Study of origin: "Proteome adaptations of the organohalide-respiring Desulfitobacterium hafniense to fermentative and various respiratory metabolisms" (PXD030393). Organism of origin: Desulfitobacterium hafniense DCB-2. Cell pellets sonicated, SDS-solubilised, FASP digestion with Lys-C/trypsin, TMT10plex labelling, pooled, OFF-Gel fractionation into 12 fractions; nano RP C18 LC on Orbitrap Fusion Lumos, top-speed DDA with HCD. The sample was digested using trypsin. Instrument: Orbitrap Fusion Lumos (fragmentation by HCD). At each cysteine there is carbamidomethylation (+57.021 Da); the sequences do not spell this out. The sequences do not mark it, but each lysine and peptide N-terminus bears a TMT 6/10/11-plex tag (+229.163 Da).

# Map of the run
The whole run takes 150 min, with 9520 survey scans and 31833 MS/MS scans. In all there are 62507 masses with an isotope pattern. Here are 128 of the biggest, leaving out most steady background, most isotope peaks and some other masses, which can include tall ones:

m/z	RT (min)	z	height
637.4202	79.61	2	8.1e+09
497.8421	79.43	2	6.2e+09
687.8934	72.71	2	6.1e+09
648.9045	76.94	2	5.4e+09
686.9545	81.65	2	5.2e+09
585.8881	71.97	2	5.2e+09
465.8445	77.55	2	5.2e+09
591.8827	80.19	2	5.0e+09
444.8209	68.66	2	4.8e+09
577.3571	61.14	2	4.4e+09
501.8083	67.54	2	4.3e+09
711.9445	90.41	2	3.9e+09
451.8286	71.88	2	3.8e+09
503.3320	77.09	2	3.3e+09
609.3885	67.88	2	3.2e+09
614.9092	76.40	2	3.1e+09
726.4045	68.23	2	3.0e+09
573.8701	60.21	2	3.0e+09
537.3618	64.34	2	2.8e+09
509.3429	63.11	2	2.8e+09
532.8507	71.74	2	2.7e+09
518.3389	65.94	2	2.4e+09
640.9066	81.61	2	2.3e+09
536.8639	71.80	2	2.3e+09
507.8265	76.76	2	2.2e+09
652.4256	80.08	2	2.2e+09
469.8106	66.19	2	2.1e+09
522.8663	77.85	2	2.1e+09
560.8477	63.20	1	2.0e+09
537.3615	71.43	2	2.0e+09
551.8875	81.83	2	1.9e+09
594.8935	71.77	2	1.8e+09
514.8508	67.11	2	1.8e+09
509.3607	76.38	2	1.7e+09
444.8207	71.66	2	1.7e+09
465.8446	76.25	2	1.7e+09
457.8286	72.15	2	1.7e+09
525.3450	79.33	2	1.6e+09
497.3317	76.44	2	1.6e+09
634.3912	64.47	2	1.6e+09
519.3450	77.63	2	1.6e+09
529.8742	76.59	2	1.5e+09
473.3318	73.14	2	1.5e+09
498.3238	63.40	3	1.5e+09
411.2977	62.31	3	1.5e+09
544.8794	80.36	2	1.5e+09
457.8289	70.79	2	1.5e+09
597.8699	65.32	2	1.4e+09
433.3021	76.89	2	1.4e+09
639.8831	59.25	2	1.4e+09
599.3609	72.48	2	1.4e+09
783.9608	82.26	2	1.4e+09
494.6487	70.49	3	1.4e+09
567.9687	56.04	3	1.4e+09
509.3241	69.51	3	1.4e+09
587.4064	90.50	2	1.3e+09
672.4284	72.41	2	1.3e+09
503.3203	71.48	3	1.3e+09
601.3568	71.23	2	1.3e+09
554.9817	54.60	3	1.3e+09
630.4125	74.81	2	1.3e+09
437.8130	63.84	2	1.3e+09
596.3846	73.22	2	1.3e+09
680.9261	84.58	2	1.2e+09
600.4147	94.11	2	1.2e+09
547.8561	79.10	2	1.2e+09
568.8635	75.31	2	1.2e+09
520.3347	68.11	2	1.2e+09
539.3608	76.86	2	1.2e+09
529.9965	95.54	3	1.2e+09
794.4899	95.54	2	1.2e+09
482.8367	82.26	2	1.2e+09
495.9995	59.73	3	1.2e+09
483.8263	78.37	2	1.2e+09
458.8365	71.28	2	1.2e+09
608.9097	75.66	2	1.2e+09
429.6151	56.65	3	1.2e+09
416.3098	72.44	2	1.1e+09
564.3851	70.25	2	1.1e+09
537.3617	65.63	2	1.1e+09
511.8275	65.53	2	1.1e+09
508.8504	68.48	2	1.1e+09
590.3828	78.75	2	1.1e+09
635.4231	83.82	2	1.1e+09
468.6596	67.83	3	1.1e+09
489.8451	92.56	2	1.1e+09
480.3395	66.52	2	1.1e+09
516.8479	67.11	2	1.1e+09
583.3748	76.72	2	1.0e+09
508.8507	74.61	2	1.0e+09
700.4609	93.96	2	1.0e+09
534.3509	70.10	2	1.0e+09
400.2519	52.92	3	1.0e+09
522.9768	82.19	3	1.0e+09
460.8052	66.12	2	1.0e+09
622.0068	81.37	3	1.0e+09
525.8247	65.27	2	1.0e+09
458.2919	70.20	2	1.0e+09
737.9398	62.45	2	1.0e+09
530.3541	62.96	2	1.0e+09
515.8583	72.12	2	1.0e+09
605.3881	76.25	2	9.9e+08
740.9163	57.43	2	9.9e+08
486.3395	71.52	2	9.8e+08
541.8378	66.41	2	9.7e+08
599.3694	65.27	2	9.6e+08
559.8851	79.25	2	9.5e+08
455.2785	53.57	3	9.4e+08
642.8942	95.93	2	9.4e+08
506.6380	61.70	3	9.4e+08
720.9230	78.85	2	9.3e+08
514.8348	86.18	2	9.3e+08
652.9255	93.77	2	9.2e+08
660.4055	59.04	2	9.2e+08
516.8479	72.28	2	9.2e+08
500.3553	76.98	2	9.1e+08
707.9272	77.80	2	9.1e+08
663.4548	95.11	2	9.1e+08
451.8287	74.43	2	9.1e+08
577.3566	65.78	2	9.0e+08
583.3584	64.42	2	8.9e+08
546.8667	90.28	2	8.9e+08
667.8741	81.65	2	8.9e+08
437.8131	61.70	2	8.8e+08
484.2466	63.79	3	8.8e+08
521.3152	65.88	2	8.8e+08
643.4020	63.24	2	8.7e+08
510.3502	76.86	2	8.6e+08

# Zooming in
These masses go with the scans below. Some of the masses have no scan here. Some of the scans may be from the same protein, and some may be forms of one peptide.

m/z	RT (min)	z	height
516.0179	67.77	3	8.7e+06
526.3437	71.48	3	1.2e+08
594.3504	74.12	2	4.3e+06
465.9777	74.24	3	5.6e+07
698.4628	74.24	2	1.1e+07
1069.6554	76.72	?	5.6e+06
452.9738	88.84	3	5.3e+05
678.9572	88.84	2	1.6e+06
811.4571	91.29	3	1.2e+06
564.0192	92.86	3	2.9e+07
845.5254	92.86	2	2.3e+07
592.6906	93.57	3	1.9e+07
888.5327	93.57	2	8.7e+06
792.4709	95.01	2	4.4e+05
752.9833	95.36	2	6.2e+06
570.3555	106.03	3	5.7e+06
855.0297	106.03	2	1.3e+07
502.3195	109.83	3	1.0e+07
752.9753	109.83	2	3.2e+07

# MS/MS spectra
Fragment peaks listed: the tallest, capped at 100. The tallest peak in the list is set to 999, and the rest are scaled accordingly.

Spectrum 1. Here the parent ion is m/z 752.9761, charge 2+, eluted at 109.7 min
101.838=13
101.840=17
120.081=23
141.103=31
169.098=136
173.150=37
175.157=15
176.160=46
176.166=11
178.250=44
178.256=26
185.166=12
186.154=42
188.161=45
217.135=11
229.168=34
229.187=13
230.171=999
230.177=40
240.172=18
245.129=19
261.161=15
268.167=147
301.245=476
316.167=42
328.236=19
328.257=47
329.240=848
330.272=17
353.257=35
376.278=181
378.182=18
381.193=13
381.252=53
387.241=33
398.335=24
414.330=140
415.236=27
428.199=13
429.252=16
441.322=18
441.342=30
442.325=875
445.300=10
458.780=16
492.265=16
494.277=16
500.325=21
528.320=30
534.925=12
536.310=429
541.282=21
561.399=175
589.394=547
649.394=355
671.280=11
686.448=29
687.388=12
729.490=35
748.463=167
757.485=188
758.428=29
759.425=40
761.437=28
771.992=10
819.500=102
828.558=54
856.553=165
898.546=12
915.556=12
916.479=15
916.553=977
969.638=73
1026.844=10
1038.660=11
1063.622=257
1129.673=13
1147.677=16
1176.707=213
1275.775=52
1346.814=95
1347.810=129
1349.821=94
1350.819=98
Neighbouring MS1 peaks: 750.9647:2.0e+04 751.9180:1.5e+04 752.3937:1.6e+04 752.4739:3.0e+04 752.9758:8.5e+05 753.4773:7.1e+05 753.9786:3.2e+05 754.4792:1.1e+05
Assignments: 376.28 [y1 +K]; 536.31 [y2 +C]; 649.39 [y3 +I]; 748.46 [y4 +V]; 819.50 [y5 +A]; 916.55 [y6 +P]; 458.78 [y6^2]; 1063.62 [y7 +F]; 1176.71 [y8 +L]; 329.24 [b1 +V]; 442.33 [b2 +L]; 589.39 [b3 +F]; 686.45 [b4 +P]; 757.49 [b5 +A]; 856.55 [b6 +V]; 969.64 [b7 +I]; 1129.67 [b8 +C]; 301.25 [a1]; 414.33 [a2]; 561.40 [a3]; 729.49 [a5]; 828.56 [a6]; 141.10 [int PA-CO]; 169.10 [int PA]; 217.14 [int FP-CO]; 245.13 [int FP]; 261.16 [int LF]; 268.17 [int PAV]; 316.17 [int FPA]; 381.25 [int PAVI]; 415.24 [int FPAV]; 429.25 [int LFPA]; 541.28 [int PAVIC]; 120.08 [immonium F]; 230.17 [intact tag]
Best match: VLFPAVICK, 0.99

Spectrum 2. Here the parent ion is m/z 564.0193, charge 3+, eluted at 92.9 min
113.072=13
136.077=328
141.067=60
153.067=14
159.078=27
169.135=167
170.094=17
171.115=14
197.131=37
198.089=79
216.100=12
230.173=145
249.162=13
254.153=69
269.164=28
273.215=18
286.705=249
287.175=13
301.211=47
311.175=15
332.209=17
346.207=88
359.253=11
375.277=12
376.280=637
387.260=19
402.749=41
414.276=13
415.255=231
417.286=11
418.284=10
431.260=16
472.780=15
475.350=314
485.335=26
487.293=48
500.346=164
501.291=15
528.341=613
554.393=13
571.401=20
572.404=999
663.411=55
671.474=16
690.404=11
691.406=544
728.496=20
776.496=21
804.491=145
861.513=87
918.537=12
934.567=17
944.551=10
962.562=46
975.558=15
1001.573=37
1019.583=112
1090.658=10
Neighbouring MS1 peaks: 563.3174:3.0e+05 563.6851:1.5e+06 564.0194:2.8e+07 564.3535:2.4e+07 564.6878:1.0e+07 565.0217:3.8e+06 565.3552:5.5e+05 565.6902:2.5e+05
Assignments: 376.28 [y1 +K]; 475.35 [y2 +V]; 572.40 [y3 +P]; 286.71 [y3^2]; 671.47 [y4 +V]; 728.50 [y5 +G]; 301.21 [b1 +A]; 415.26 [b2 +N]; 528.34 [b3 +I]; 691.41 [b4 +Y]; 804.49 [b5 +L]; 861.51 [b6 +G]; 962.56 [b7 +T]; 1019.58 [b8 +G]; 359.25 [y1-NH3]; 554.39 [y3-H2O]; 944.55 [b7-H2O]; 1001.57 [b8-H2O]; 273.22 [a1]; 387.26 [a2]; 500.35 [a3]; 663.41 [a4]; 776.50 [a5]; 934.57 [a7]; 141.07 [int GT-H2O]; 159.08 [int GT]; 169.14 [int VP-CO]; 171.12 [int LG]; 197.13 [int VP]; 198.09 [int GTG-H2O]; 216.10 [int GTG]; 254.15 [int GVP]; 136.08 [immonium Y]; 230.17 [intact tag]
Best match: ANIYLGTGVPVK, 0.99

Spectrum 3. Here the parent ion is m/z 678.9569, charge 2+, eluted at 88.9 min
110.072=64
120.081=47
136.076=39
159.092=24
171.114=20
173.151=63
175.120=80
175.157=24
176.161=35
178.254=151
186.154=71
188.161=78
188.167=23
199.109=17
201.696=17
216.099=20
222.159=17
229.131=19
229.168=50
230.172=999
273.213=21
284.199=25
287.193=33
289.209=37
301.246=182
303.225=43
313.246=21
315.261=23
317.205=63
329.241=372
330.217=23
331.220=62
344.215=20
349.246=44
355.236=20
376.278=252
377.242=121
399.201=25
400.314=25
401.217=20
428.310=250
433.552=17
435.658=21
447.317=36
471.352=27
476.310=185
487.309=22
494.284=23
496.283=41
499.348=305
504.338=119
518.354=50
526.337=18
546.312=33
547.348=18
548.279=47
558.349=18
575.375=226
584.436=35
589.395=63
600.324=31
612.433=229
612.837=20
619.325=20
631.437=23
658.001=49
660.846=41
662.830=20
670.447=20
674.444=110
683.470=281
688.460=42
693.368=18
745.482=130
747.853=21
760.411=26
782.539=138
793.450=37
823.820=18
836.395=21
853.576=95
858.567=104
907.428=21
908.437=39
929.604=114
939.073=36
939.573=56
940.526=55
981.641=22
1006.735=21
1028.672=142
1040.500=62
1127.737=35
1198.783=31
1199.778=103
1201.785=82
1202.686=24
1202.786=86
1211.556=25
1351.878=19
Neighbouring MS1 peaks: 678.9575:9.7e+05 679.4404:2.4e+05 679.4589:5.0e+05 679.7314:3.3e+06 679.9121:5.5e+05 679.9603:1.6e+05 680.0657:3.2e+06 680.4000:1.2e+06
Assignments: 376.28 [y1 +K]; 504.34 [y2 +Q]; 575.38 [y3 +A]; 674.44 [y4 +V]; 745.48 [y5 +A]; 858.57 [y6 +L]; 929.60 [y7 +A]; 1028.67 [y8 +V]; 329.24 [b1 +V]; 428.31 [b2 +V]; 499.35 [b3 +A]; 612.43 [b4 +L]; 683.47 [b5 +A]; 782.54 [b6 +V]; 853.58 [b7 +A]; 981.64 [b8 +Q]; 487.31 [y2-NH3]; 558.35 [y3-NH3]; 301.25 [a1]; 400.31 [a2]; 471.35 [a3]; 584.44 [a4]; 670.45 [parent-NH3^2]; 171.11 [int VA]; 284.20 [int VAL]; 355.24 [int VALA]; 230.17 [intact tag]
Best match: VVALAVAQK, 0.99

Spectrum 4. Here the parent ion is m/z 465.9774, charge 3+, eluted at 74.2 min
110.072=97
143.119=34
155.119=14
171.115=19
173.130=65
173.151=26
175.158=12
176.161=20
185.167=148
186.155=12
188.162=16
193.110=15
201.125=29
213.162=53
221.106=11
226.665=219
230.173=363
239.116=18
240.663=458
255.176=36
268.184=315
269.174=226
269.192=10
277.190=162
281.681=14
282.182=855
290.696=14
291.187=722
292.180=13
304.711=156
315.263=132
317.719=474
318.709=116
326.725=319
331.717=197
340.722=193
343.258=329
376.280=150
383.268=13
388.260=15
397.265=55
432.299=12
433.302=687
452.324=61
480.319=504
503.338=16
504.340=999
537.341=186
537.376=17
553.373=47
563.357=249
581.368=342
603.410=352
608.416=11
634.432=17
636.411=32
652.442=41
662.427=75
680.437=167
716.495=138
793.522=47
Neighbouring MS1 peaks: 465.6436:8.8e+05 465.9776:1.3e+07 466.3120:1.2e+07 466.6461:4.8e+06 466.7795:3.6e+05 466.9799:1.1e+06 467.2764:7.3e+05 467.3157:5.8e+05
Assignments: 376.28 [y1 +K]; 433.30 [y2 +G]; 504.34 [y3 +A]; 603.41 [y4 +V]; 716.50 [y5 +L]; 343.26 [b1 +I]; 480.32 [b2 +H]; 240.66 [b2^2]; 581.37 [b3 +T]; 291.19 [b3^2]; 680.44 [b4 +V]; 340.72 [b4^2]; 793.52 [b5 +L]; 397.27 [b5^2]; 563.36 [b3-H2O]; 282.18 [b3-H2O^2]; 662.43 [b4-H2O]; 331.72 [b4-H2O^2]; 388.26 [b5-H2O^2]; 315.26 [a1]; 452.32 [a2]; 553.37 [a3]; 652.44 [a4]; 143.12 [int VA-CO]; 171.12 [int VA]; 173.13 [int TV-CO]; 185.17 [int VL-CO]; 201.13 [int TV]; 213.16 [int VL]; 221.11 [int HT-H2O]; 239.12 [int HT]; 383.27 [int VLVA]; 110.07 [immonium H]; 230.17 [intact tag]
Best match: IHTVLVAGK, 0.99

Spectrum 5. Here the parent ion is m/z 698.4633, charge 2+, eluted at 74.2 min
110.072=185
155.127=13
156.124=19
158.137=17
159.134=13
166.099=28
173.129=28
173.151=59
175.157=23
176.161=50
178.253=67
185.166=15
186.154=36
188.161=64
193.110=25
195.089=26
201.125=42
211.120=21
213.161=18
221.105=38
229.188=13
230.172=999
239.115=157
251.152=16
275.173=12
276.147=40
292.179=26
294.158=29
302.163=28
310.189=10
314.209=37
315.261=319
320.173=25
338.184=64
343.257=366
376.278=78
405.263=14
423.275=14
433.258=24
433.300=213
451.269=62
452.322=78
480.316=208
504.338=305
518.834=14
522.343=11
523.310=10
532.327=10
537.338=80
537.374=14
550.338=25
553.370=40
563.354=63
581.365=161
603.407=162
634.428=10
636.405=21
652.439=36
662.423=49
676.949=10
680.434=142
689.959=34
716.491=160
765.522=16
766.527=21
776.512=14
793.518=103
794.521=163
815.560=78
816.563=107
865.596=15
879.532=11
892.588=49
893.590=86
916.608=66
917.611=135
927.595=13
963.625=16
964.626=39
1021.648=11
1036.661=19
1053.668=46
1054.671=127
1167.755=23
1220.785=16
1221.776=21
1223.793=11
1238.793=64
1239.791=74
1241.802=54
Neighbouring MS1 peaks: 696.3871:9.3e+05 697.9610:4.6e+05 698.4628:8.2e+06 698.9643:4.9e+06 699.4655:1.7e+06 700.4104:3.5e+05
The same neutral mass as scan 4, at another charge and at about the same time. The peaks in common include that scan's b3, b4, b5, y1, y2, y3, y4 and y5.
Assignments: 376.28 [y1 +K]; 433.30 [y2 +G]; 504.34 [y3 +A]; 603.41 [y4 +V]; 716.49 [y5 +L]; 815.56 [y6 +V]; 916.61 [y7 +T]; 1053.67 [y8 +H]; 343.26 [b1 +I]; 480.32 [b2 +H]; 581.37 [b3 +T]; 680.43 [b4 +V]; 793.52 [b5 +L]; 892.59 [b6 +V]; 963.63 [b7 +A]; 563.35 [b3-H2O]; 662.42 [b4-H2O]; 315.26 [a1]; 452.32 [a2]; 553.37 [a3]; 652.44 [a4]; 765.52 [a5]; 173.13 [int TV-CO]; 185.17 [int VL-CO]; 201.13 [int TV]; 211.12 [int HT-CO]; 213.16 [int VL]; 221.11 [int HT-H2O]; 239.12 [int HT]; 314.21 [int TVL]; 320.17 [int HTV-H2O]; 338.18 [int HTV]; 451.27 [int HTVL]; 110.07 [immonium H]; 230.17 [intact tag]
Best match: IHTVLVAGK, 0.99

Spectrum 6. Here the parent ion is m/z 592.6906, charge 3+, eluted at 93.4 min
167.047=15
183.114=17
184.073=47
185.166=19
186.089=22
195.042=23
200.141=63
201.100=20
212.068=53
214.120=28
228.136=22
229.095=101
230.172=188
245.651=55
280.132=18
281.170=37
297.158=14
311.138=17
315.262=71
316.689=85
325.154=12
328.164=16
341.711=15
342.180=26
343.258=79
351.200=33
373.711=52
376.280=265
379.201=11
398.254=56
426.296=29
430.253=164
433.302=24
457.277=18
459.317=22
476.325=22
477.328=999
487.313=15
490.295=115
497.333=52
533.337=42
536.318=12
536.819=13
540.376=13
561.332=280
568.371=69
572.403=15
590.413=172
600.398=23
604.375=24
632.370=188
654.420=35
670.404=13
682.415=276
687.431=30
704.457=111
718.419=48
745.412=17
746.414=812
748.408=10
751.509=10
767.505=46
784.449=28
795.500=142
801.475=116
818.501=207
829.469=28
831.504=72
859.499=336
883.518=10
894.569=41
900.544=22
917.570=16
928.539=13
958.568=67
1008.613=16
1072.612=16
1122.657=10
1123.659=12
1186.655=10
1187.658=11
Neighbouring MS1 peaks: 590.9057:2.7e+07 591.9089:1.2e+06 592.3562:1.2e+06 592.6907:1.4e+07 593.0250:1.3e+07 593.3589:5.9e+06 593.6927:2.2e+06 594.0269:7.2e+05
Assignments: 376.28 [y1 +K]; 477.33 [y2 +T]; 590.41 [y3 +I]; 704.46 [y4 +N]; 818.50 [y5 +N]; 917.57 [y6 +V]; 343.26 [b1 +I]; 490.30 [b2 +M[Oxidation]]; 561.33 [b3 +A]; 632.37 [b4 +A]; 746.41 [b5 +N]; 859.50 [b6 +L]; 958.57 [b7 +V]; 1072.61 [b8 +N]; 1186.66 [b9 +N]; 459.32 [y2-H2O]; 572.40 [y3-H2O]; 687.43 [y4-NH3]; 801.48 [y5-NH3]; 900.54 [y6-NH3]; 426.30 [b2-CH4SO]; 497.33 [b3-CH4SO]; 568.37 [b4-CH4SO]; 682.42 [b5-CH4SO]; 795.50 [b6-CH4SO]; 894.57 [b7-CH4SO]; 1008.61 [b8-CH4SO]; 1122.66 [b9-CH4SO]; 315.26 [a1]; 533.34 [a3]; 604.38 [a4]; 718.42 [a5]; 831.50 [a6]; 186.09 [int AN]; 200.14 [int NL-CO]; 201.10 [int NN-CO]; 214.12 [int VN]; 228.14 [int NL]; 229.10 [int NN]; 328.16 [int VNN]; 342.18 [int NNI]; 230.17 [intact tag]; 1123.66 [b9-CH4SO+i]; 1187.66 [b9+i]
Best match: IM[Oxidation]AANLVNNITK, 0.99

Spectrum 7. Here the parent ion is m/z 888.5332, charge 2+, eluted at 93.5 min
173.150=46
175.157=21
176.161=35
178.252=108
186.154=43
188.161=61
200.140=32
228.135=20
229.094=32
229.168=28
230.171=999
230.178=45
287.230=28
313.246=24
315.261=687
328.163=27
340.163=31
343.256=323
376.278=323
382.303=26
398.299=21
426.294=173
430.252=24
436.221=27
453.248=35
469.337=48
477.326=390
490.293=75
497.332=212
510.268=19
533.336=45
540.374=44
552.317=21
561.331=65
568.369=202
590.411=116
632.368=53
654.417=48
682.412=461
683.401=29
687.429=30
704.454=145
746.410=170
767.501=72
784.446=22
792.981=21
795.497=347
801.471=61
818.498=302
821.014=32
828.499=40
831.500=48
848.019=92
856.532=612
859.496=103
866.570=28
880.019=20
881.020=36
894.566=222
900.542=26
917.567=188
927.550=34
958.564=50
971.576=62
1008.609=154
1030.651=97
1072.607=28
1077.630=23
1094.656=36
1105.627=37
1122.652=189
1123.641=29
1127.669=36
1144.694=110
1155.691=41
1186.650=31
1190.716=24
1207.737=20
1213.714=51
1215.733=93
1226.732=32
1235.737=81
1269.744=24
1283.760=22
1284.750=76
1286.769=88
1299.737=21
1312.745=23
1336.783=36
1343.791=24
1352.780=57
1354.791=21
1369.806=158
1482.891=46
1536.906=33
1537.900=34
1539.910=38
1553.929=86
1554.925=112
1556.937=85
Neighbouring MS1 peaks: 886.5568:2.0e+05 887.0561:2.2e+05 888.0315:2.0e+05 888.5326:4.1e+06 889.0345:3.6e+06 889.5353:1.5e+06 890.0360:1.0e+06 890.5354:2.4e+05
Same neutral mass as scan 6, in a different charge state and at about the same time. Recurring here: scan 6's b8, b9, y1, y2, y3, y4, y5 and y6.
Assignments: 376.28 [y1 +K]; 477.33 [y2 +T]; 590.41 [y3 +I]; 704.45 [y4 +N]; 818.50 [y5 +N]; 917.57 [y6 +V]; 1030.65 [y7 +L]; 1144.69 [y8 +N]; 1215.73 [y9 +A]; 1286.77 [y10 +A]; 343.26 [b1 +I]; 490.29 [b2 +M[Oxidation]]; 561.33 [b3 +A]; 632.37 [b4 +A]; 746.41 [b5 +N]; 859.50 [b6 +L]; 958.56 [b7 +V]; 1072.61 [b8 +N]; 1186.65 [b9 +N]; 1299.74 [b10 +I]; 687.43 [y4-NH3]; 801.47 [y5-NH3]; 900.54 [y6-NH3]; 1127.67 [y8-NH3]; 1269.74 [y10-NH3]; 1369.81 [y11-CH4SO]; 426.29 [b2-CH4SO]; 497.33 [b3-CH4SO]; 568.37 [b4-CH4SO]; 682.41 [b5-CH4SO]; 795.50 [b6-CH4SO]; 894.57 [b7-CH4SO]; 1008.61 [b8-CH4SO]; 1122.65 [b9-CH4SO]; 1235.74 [b10-CH4SO]; 1336.78 [b11-CH4SO]; 315.26 [a1]; 533.34 [a3]; 831.50 [a6]; 856.53 [parent-CH4SO^2]; 880.02 [parent-NH3^2]; 328.16 [int VNN]; 230.17 [intact tag]
Best match: IM[Oxidation]AANLVNNITK, 0.99

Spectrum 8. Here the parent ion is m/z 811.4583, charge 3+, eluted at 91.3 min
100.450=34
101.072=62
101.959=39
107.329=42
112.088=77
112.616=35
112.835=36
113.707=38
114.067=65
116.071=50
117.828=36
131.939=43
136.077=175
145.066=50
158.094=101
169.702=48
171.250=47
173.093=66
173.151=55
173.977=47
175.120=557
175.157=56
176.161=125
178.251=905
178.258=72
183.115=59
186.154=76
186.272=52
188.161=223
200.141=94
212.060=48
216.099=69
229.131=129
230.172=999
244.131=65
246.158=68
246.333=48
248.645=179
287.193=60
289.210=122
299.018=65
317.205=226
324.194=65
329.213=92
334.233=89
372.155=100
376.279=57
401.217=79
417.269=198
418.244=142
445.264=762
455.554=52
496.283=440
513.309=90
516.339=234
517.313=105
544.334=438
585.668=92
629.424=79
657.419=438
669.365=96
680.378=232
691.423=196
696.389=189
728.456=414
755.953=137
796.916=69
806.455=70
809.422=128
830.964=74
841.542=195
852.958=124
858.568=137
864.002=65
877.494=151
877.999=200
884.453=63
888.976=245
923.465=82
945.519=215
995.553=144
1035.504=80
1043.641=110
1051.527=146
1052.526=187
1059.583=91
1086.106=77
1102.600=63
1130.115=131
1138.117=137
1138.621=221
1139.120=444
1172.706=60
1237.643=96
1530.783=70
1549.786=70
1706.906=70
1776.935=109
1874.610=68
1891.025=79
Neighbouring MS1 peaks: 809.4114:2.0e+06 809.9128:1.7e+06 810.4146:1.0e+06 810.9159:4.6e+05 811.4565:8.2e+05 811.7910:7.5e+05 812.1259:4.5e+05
Assignments: -
Best match: no peptide assigned

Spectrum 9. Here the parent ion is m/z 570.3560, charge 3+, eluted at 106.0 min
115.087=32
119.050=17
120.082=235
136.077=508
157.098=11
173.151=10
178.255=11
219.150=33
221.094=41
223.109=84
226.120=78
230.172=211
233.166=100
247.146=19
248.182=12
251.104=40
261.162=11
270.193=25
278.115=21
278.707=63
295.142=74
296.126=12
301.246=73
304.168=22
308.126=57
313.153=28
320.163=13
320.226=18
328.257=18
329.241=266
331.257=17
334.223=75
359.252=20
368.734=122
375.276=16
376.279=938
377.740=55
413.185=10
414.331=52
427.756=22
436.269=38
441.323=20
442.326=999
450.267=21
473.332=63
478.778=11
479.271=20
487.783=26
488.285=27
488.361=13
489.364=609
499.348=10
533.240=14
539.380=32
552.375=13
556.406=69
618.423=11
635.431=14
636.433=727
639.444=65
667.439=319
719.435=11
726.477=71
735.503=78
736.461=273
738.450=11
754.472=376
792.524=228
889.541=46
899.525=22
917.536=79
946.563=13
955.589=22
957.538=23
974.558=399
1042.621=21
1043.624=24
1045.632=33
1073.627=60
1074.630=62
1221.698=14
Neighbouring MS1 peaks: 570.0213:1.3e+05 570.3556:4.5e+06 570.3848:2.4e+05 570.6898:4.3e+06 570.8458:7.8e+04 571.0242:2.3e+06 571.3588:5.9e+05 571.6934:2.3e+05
Assignments: 376.28 [y1 +K]; 489.36 [y2 +I]; 636.43 [y3 +F]; 735.50 [y4 +V]; 792.52 [y5 +G]; 955.59 [y6 +Y]; 1042.62 [y7 +S]; 329.24 [b1 +V]; 442.33 [b2 +L]; 539.38 [b3 +P]; 667.44 [b4 +Q]; 754.47 [b5 +S]; 917.54 [b6 +Y]; 974.56 [b7 +G]; 1073.63 [b8 +V]; 359.25 [y1-NH3]; 618.42 [y3-H2O]; 736.46 [b5-H2O]; 899.53 [b6-H2O]; 957.54 [b7-NH3]; 301.25 [a1]; 414.33 [a2]; 639.44 [a4]; 726.48 [a5]; 889.54 [a6]; 946.56 [a7]; 1045.63 [a8]; 157.10 [int GV]; 219.15 [int VF-CO]; 221.09 [int YG]; 223.11 [int SY-CO]; 226.12 [int PQ]; 233.17 [int FI-CO]; 247.15 [int VF]; 251.10 [int SY]; 261.16 [int FI]; 295.14 [int PQS-H2O]; 304.17 [int GVF]; 308.13 [int SYG]; 313.15 [int PQS]; 320.16 [int YGV]; 533.24 [int PQSYG]; 120.08 [immonium F]; 136.08 [immonium Y]; 230.17 [intact tag]; 1043.62 [y7+i]; 1074.63 [b8+i]
Best match: VLPQSYGVFIK, 0.99

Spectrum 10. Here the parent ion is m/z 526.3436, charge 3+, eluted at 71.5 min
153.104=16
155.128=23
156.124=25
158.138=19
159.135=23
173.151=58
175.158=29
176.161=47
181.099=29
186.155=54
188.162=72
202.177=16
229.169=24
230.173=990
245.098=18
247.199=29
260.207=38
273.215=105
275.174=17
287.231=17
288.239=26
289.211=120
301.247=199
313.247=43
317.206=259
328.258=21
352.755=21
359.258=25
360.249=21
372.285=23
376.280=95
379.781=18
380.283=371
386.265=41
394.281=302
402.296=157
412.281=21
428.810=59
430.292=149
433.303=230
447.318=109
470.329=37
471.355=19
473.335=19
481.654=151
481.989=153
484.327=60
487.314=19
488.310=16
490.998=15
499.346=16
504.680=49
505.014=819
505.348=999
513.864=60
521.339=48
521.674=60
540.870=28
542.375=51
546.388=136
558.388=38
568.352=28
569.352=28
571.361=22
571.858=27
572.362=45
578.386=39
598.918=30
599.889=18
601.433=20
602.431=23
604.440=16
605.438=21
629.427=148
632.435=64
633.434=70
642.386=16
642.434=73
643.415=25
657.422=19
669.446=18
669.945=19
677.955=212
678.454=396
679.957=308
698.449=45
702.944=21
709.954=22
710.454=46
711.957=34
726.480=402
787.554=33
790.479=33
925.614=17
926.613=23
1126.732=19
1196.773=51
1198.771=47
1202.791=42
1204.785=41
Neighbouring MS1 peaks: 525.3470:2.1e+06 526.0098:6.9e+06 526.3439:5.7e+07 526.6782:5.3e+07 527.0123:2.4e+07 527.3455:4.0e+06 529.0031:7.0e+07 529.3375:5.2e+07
Assignments: 376.28 [y1 +K]; 433.30 [y2 +G]; 546.39 [y3 +L]; 790.48 [y5 +PM[Oxidation]]; 317.21 [b1 +S]; 430.29 [b2 +L]; 787.55 [b3 +K]; 394.28 [b3^2]; 629.43 [y4-CH4SO]; 726.48 [y5-CH4SO]; 412.28 [b2-H2O]; 289.21 [a1]; 402.30 [a2]; 505.01 [parent-CH4SO^3]; 230.17 [intact tag]; 505.35 [parent-CH4SO^3+i]
Best match: SLKPM[Oxidation]LGK, 0.99

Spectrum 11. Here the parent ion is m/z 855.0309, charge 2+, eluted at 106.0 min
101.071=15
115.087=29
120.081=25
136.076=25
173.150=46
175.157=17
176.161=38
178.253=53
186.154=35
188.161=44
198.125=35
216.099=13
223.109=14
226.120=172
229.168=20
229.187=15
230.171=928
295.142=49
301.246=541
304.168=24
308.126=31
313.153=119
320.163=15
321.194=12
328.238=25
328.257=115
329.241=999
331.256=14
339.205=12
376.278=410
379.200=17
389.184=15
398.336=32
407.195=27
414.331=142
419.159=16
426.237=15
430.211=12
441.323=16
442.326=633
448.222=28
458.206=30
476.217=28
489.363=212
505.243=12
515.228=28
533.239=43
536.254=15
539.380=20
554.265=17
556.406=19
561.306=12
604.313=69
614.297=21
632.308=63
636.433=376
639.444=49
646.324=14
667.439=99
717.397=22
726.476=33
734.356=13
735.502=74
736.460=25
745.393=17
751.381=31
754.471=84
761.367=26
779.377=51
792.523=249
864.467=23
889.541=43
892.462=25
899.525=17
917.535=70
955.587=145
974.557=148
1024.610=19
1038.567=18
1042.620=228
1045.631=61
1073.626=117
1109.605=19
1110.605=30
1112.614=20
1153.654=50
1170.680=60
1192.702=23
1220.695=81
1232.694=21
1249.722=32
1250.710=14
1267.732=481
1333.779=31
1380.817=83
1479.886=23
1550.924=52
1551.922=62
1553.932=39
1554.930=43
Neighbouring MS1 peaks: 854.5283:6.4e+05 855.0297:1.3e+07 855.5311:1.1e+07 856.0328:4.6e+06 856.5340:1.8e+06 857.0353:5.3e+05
The same neutral mass as scan 9, in a different charge state and at about the same time. Shared peaks include that scan's b8, y1, y2, y3, y4, y5, y6 and y7.
Assignments: 376.28 [y1 +K]; 489.36 [y2 +I]; 636.43 [y3 +F]; 735.50 [y4 +V]; 792.52 [y5 +G]; 955.59 [y6 +Y]; 1042.62 [y7 +S]; 1170.68 [y8 +Q]; 1267.73 [y9 +P]; 1380.82 [y10 +L]; 329.24 [b1 +V]; 442.33 [b2 +L]; 539.38 [b3 +P]; 667.44 [b4 +Q]; 754.47 [b5 +S]; 917.54 [b6 +Y]; 974.56 [b7 +G]; 1073.63 [b8 +V]; 1220.70 [b9 +F]; 1333.78 [b10 +I]; 1024.61 [y7-H2O]; 1153.65 [y8-NH3]; 1249.72 [y9-H2O]; 1250.71 [y9-NH3]; 736.46 [b5-H2O]; 899.53 [b6-H2O]; 301.25 [a1]; 414.33 [a2]; 639.44 [a4]; 726.48 [a5]; 889.54 [a6]; 1045.63 [a8]; 1192.70 [a9]; 198.13 [int PQ-CO]; 216.10 [int QS]; 226.12 [int PQ]; 295.14 [int PQS-H2O]; 304.17 [int GVF]; 308.13 [int SYG]; 313.15 [int PQS]; 320.16 [int YGV]; 339.21 [int LPQ]; 407.20 [int SYGV]; 426.24 [int LPQS]; 476.22 [int PQSY]; 533.24 [int PQSYG]; 632.31 [int PQSYGV]; 101.07 [immonium Q]; 120.08 [immonium F]; 136.08 [immonium Y]; 230.17 [intact tag]
Best match: VLPQSYGVFIK, 0.99

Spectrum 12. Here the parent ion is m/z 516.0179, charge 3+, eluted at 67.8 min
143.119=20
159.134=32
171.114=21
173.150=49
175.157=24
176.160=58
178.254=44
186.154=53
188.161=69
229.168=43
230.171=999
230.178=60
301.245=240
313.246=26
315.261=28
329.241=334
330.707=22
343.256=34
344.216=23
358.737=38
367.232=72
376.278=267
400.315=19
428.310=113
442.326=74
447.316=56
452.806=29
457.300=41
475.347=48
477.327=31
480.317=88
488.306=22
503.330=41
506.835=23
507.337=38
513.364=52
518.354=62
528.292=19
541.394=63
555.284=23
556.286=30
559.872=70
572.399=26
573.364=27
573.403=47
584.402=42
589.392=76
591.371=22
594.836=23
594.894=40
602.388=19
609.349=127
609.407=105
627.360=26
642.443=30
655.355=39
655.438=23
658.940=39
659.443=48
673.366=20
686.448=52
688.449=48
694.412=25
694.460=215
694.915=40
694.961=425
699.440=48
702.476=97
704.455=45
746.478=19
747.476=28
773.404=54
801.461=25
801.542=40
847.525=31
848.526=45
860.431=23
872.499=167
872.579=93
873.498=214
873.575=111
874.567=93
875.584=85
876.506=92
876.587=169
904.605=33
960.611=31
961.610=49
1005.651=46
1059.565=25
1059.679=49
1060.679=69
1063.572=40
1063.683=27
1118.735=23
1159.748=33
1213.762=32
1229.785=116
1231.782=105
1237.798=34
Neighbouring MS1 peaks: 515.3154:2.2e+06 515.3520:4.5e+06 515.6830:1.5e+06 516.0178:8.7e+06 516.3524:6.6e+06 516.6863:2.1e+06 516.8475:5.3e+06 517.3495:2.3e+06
Assignments: 376.28 [y1 +K]; 904.61 [y4 +KNG]; 452.81 [y4^2]; 1005.65 [y5 +T]; 503.33 [y5^2]; 1118.74 [y6 +I]; 559.87 [y6^2]; 609.41 [y7^2 +V]; 329.24 [b1 +V]; 428.31 [b2 +V]; 541.39 [b3 +I]; 642.44 [b4 +T]; 301.25 [a1]; 400.32 [a2]; 230.17 [intact tag]
Best match: VVITKNGK, 0.95

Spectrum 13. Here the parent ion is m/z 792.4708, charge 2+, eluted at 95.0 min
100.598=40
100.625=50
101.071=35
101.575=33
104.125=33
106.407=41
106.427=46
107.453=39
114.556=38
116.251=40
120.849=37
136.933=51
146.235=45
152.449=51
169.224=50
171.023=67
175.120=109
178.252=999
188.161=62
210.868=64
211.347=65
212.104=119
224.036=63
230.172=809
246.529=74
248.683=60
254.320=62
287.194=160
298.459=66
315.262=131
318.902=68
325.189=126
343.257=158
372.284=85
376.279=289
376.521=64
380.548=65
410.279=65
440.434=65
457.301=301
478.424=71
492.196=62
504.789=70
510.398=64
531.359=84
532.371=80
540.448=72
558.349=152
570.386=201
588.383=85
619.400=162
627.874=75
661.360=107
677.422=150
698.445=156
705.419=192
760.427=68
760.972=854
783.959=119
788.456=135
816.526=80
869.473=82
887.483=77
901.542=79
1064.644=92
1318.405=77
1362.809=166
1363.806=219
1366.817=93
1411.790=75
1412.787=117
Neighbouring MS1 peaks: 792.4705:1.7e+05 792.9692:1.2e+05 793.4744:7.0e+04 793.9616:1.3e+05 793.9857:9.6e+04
Assignments: 376.28 [y1 +K]; 532.37 [y3 +GV]; 619.40 [y4 +S]; 343.26 [b1 +L]; 457.30 [b2 +N]; 558.35 [b3 +T]; 705.42 [b4 +F]; 788.46 [b5-CH4SO]; 901.54 [b6-CH4SO]; 315.26 [a1]; 677.42 [a4]; 783.96 [parent-NH3^2]; 230.17 [intact tag]
Best match: LNTFM[Oxidation]ISGVK, 0.90

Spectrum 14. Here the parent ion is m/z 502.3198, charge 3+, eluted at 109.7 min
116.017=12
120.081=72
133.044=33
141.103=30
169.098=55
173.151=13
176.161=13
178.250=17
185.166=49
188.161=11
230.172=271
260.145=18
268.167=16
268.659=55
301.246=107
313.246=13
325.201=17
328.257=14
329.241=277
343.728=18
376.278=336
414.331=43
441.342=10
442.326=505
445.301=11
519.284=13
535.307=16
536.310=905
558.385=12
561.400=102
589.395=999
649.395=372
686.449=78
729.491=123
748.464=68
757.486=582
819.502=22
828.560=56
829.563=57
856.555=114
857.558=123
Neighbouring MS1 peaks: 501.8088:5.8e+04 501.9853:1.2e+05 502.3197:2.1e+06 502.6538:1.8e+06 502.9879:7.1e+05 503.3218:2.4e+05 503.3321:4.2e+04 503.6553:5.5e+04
The same neutral mass as scan 1, at another charge and at about the same time. Recurring here: that scan's b4, b5, b6, y1, y2, y3, y4 and y5.
Assignments: 376.28 [y1 +K]; 536.31 [y2 +C]; 268.66 [y2^2]; 649.40 [y3 +I]; 325.20 [y3^2]; 748.46 [y4 +V]; 819.50 [y5 +A]; 329.24 [b1 +V]; 442.33 [b2 +L]; 589.40 [b3 +F]; 686.45 [b4 +P]; 757.49 [b5 +A]; 856.56 [b6 +V]; 519.28 [y2-NH3]; 260.15 [y2-NH3^2]; 301.25 [a1]; 414.33 [a2]; 561.40 [a3]; 729.49 [a5]; 828.56 [a6]; 141.10 [int PA-CO]; 169.10 [int PA]; 268.17 [int PAV]; 120.08 [immonium F]; 133.04 [immonium C(cam)]; 230.17 [intact tag]; 829.56 [a6+i]; 857.56 [b6+i]
Best match: VLFPAVICK, 0.99

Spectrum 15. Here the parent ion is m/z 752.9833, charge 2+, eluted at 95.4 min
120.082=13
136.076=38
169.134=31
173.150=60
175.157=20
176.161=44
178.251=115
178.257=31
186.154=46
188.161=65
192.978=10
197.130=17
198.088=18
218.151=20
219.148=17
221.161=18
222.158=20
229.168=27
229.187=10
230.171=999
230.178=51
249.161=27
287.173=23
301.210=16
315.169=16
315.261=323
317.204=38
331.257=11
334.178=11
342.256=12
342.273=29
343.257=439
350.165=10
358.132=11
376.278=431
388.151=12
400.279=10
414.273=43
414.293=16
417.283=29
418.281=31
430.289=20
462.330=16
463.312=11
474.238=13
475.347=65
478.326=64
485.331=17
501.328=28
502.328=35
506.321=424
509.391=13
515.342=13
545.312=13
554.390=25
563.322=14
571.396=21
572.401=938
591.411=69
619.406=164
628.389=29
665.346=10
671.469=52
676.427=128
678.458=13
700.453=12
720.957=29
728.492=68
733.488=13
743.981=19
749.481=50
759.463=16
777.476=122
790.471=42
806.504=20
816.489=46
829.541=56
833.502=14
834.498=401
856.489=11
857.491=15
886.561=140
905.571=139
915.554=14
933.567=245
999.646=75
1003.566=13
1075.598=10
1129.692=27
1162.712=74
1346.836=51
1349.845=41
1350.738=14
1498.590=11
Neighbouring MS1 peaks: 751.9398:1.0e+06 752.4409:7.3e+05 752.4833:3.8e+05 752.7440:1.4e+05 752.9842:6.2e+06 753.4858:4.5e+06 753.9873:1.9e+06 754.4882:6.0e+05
Against scan 2, the neutral mass is about 185.08 Da lighter. Shared peaks include scan 2's y1, y2, y3, y4 and y5. Shifted by that mass: that scan's b3 to 343.26 (b1 here), b4 to 506.32 (b2 here), b5 to 619.41 (b3 here), b6 to 676.43 (b4 here), b7 to 777.48 (b5 here).
Assignments: 376.28 [y1 +K]; 475.35 [y2 +V]; 572.40 [y3 +P]; 671.47 [y4 +V]; 728.49 [y5 +G]; 829.54 [y6 +T]; 886.56 [y7 +G]; 999.65 [y8 +L]; 1162.71 [y9 +Y]; 343.26 [b1 +I]; 506.32 [b2 +Y]; 619.41 [b3 +L]; 676.43 [b4 +G]; 777.48 [b5 +T]; 834.50 [b6 +G]; 933.57 [b7 +V]; 1129.69 [b9 +PV]; 554.39 [y3-H2O]; 759.46 [b5-H2O]; 816.49 [b6-H2O]; 915.55 [b7-H2O]; 315.26 [a1]; 478.33 [a2]; 591.41 [a3]; 749.48 [a5]; 806.50 [a6]; 905.57 [a7]; 743.98 [parent-H2O^2]; 169.13 [int VP-CO]; 197.13 [int VP]; 315.17 [int GTGV]; 334.18 [int YLG]; 136.08 [immonium Y]; 230.17 [intact tag]
Best match: IYLGTGVPVK, 0.99

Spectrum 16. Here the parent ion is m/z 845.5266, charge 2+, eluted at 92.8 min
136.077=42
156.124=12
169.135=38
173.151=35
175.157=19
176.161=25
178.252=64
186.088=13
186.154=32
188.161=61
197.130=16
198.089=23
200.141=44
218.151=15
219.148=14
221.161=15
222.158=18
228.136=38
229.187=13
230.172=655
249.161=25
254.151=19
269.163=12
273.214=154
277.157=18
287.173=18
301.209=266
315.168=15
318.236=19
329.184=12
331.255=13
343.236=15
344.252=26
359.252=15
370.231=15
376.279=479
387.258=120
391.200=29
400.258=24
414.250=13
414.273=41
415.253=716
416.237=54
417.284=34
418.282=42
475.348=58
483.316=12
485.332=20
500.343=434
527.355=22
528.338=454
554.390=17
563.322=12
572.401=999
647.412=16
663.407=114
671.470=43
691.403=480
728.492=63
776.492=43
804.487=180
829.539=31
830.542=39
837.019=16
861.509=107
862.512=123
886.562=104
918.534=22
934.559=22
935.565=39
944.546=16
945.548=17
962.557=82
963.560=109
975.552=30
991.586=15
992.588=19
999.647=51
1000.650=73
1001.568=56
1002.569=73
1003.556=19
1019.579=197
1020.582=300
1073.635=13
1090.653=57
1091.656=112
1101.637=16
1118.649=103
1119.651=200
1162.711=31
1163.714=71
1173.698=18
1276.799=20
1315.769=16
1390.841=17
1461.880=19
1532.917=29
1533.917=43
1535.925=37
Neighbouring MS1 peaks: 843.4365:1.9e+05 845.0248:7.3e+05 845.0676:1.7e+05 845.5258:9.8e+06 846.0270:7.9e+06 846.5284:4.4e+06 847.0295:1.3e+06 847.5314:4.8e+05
Same neutral mass as scan 2, in a different charge state and at about the same time. The peaks in common include that scan's b6, b7, b8, y1, y2, y3, y4 and y5.
Assignments: 376.28 [y1 +K]; 475.35 [y2 +V]; 572.40 [y3 +P]; 671.47 [y4 +V]; 728.49 [y5 +G]; 829.54 [y6 +T]; 886.56 [y7 +G]; 999.65 [y8 +L]; 1162.71 [y9 +Y]; 301.21 [b1 +A]; 415.25 [b2 +N]; 528.34 [b3 +I]; 691.40 [b4 +Y]; 804.49 [b5 +L]; 861.51 [b6 +G]; 962.56 [b7 +T]; 1019.58 [b8 +G]; 1118.65 [b9 +V]; 359.25 [y1-NH3]; 554.39 [y3-H2O]; 944.55 [b7-H2O]; 1001.57 [b8-H2O]; 273.21 [a1]; 387.26 [a2]; 500.34 [a3]; 663.41 [a4]; 776.49 [a5]; 934.56 [a7]; 991.59 [a8]; 1090.65 [a9]; 837.02 [parent-NH3^2]; 169.14 [int VP-CO]; 197.13 [int VP]; 200.14 [int NI-CO]; 228.14 [int NI]; 249.16 [int IY-CO]; 254.15 [int GVP]; 277.16 [int IY]; 315.17 [int GTGV]; 329.18 [int LGTG]; 391.20 [int NIY]; 136.08 [immonium Y]; 230.17 [intact tag]; 945.55 [b7-H2O+i]; 992.59 [a8+i]
Best match: ANIYLGTGVPVK, 0.99

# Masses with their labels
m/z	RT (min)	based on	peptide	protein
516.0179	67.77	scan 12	VVITKNGK	Prevent-host-death family protein (B8FT50)
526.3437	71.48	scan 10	SLKPM[Oxidation]LGK	Uncharacterized protein (B8G2E8)
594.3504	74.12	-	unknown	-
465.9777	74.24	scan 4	IHTVLVAGK	Uncharacterized protein (B8G2E8)
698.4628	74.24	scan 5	IHTVLVAGK	Uncharacterized protein (B8G2E8)
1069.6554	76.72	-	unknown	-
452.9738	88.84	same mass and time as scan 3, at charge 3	VVALAVAQK	Uncharacterized protein (B8G2E8)
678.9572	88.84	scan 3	VVALAVAQK	Uncharacterized protein (B8G2E8)
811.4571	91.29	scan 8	unknown	-
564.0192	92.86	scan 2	ANIYLGTGVPVK	Uncharacterized protein (B8G2E8)
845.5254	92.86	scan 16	ANIYLGTGVPVK	Uncharacterized protein (B8G2E8)
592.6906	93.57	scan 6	IM[Oxidation]AANLVNNITK	Uncharacterized protein (B8G2E8)
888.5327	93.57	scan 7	IM[Oxidation]AANLVNNITK	Uncharacterized protein (B8G2E8)
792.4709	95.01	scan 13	LNTFM[Oxidation]ISGVK	Prevent-host-death family protein (B8FT50)
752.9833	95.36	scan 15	IYLGTGVPVK	Uncharacterized protein (B8G2E8)
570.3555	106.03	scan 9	VLPQSYGVFIK	Uncharacterized protein (B8G2E8)
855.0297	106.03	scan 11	VLPQSYGVFIK	Uncharacterized protein (B8G2E8)
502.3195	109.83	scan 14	VLFPAVICK	Uncharacterized protein (B8G2E8)
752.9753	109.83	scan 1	VLFPAVICK	Uncharacterized protein (B8G2E8)

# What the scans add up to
- Scans 1, 2, 3, 4, 5, 6, 7, 9, 10, 11, 14, 15 and 16: 8 peptides of Uncharacterized protein (Dhaf_3280, B8G2E8). These scans cover residues 27-35, 110-118, 122-133, 173-183, 306-322 and 352-363 of its 369 residues.
- Scans 12 and 13: 2 peptides of Prevent-host-death family protein (Dhaf_4056, B8FT50). These scans cover residues 39-46 and 197-206 of its 257 residues.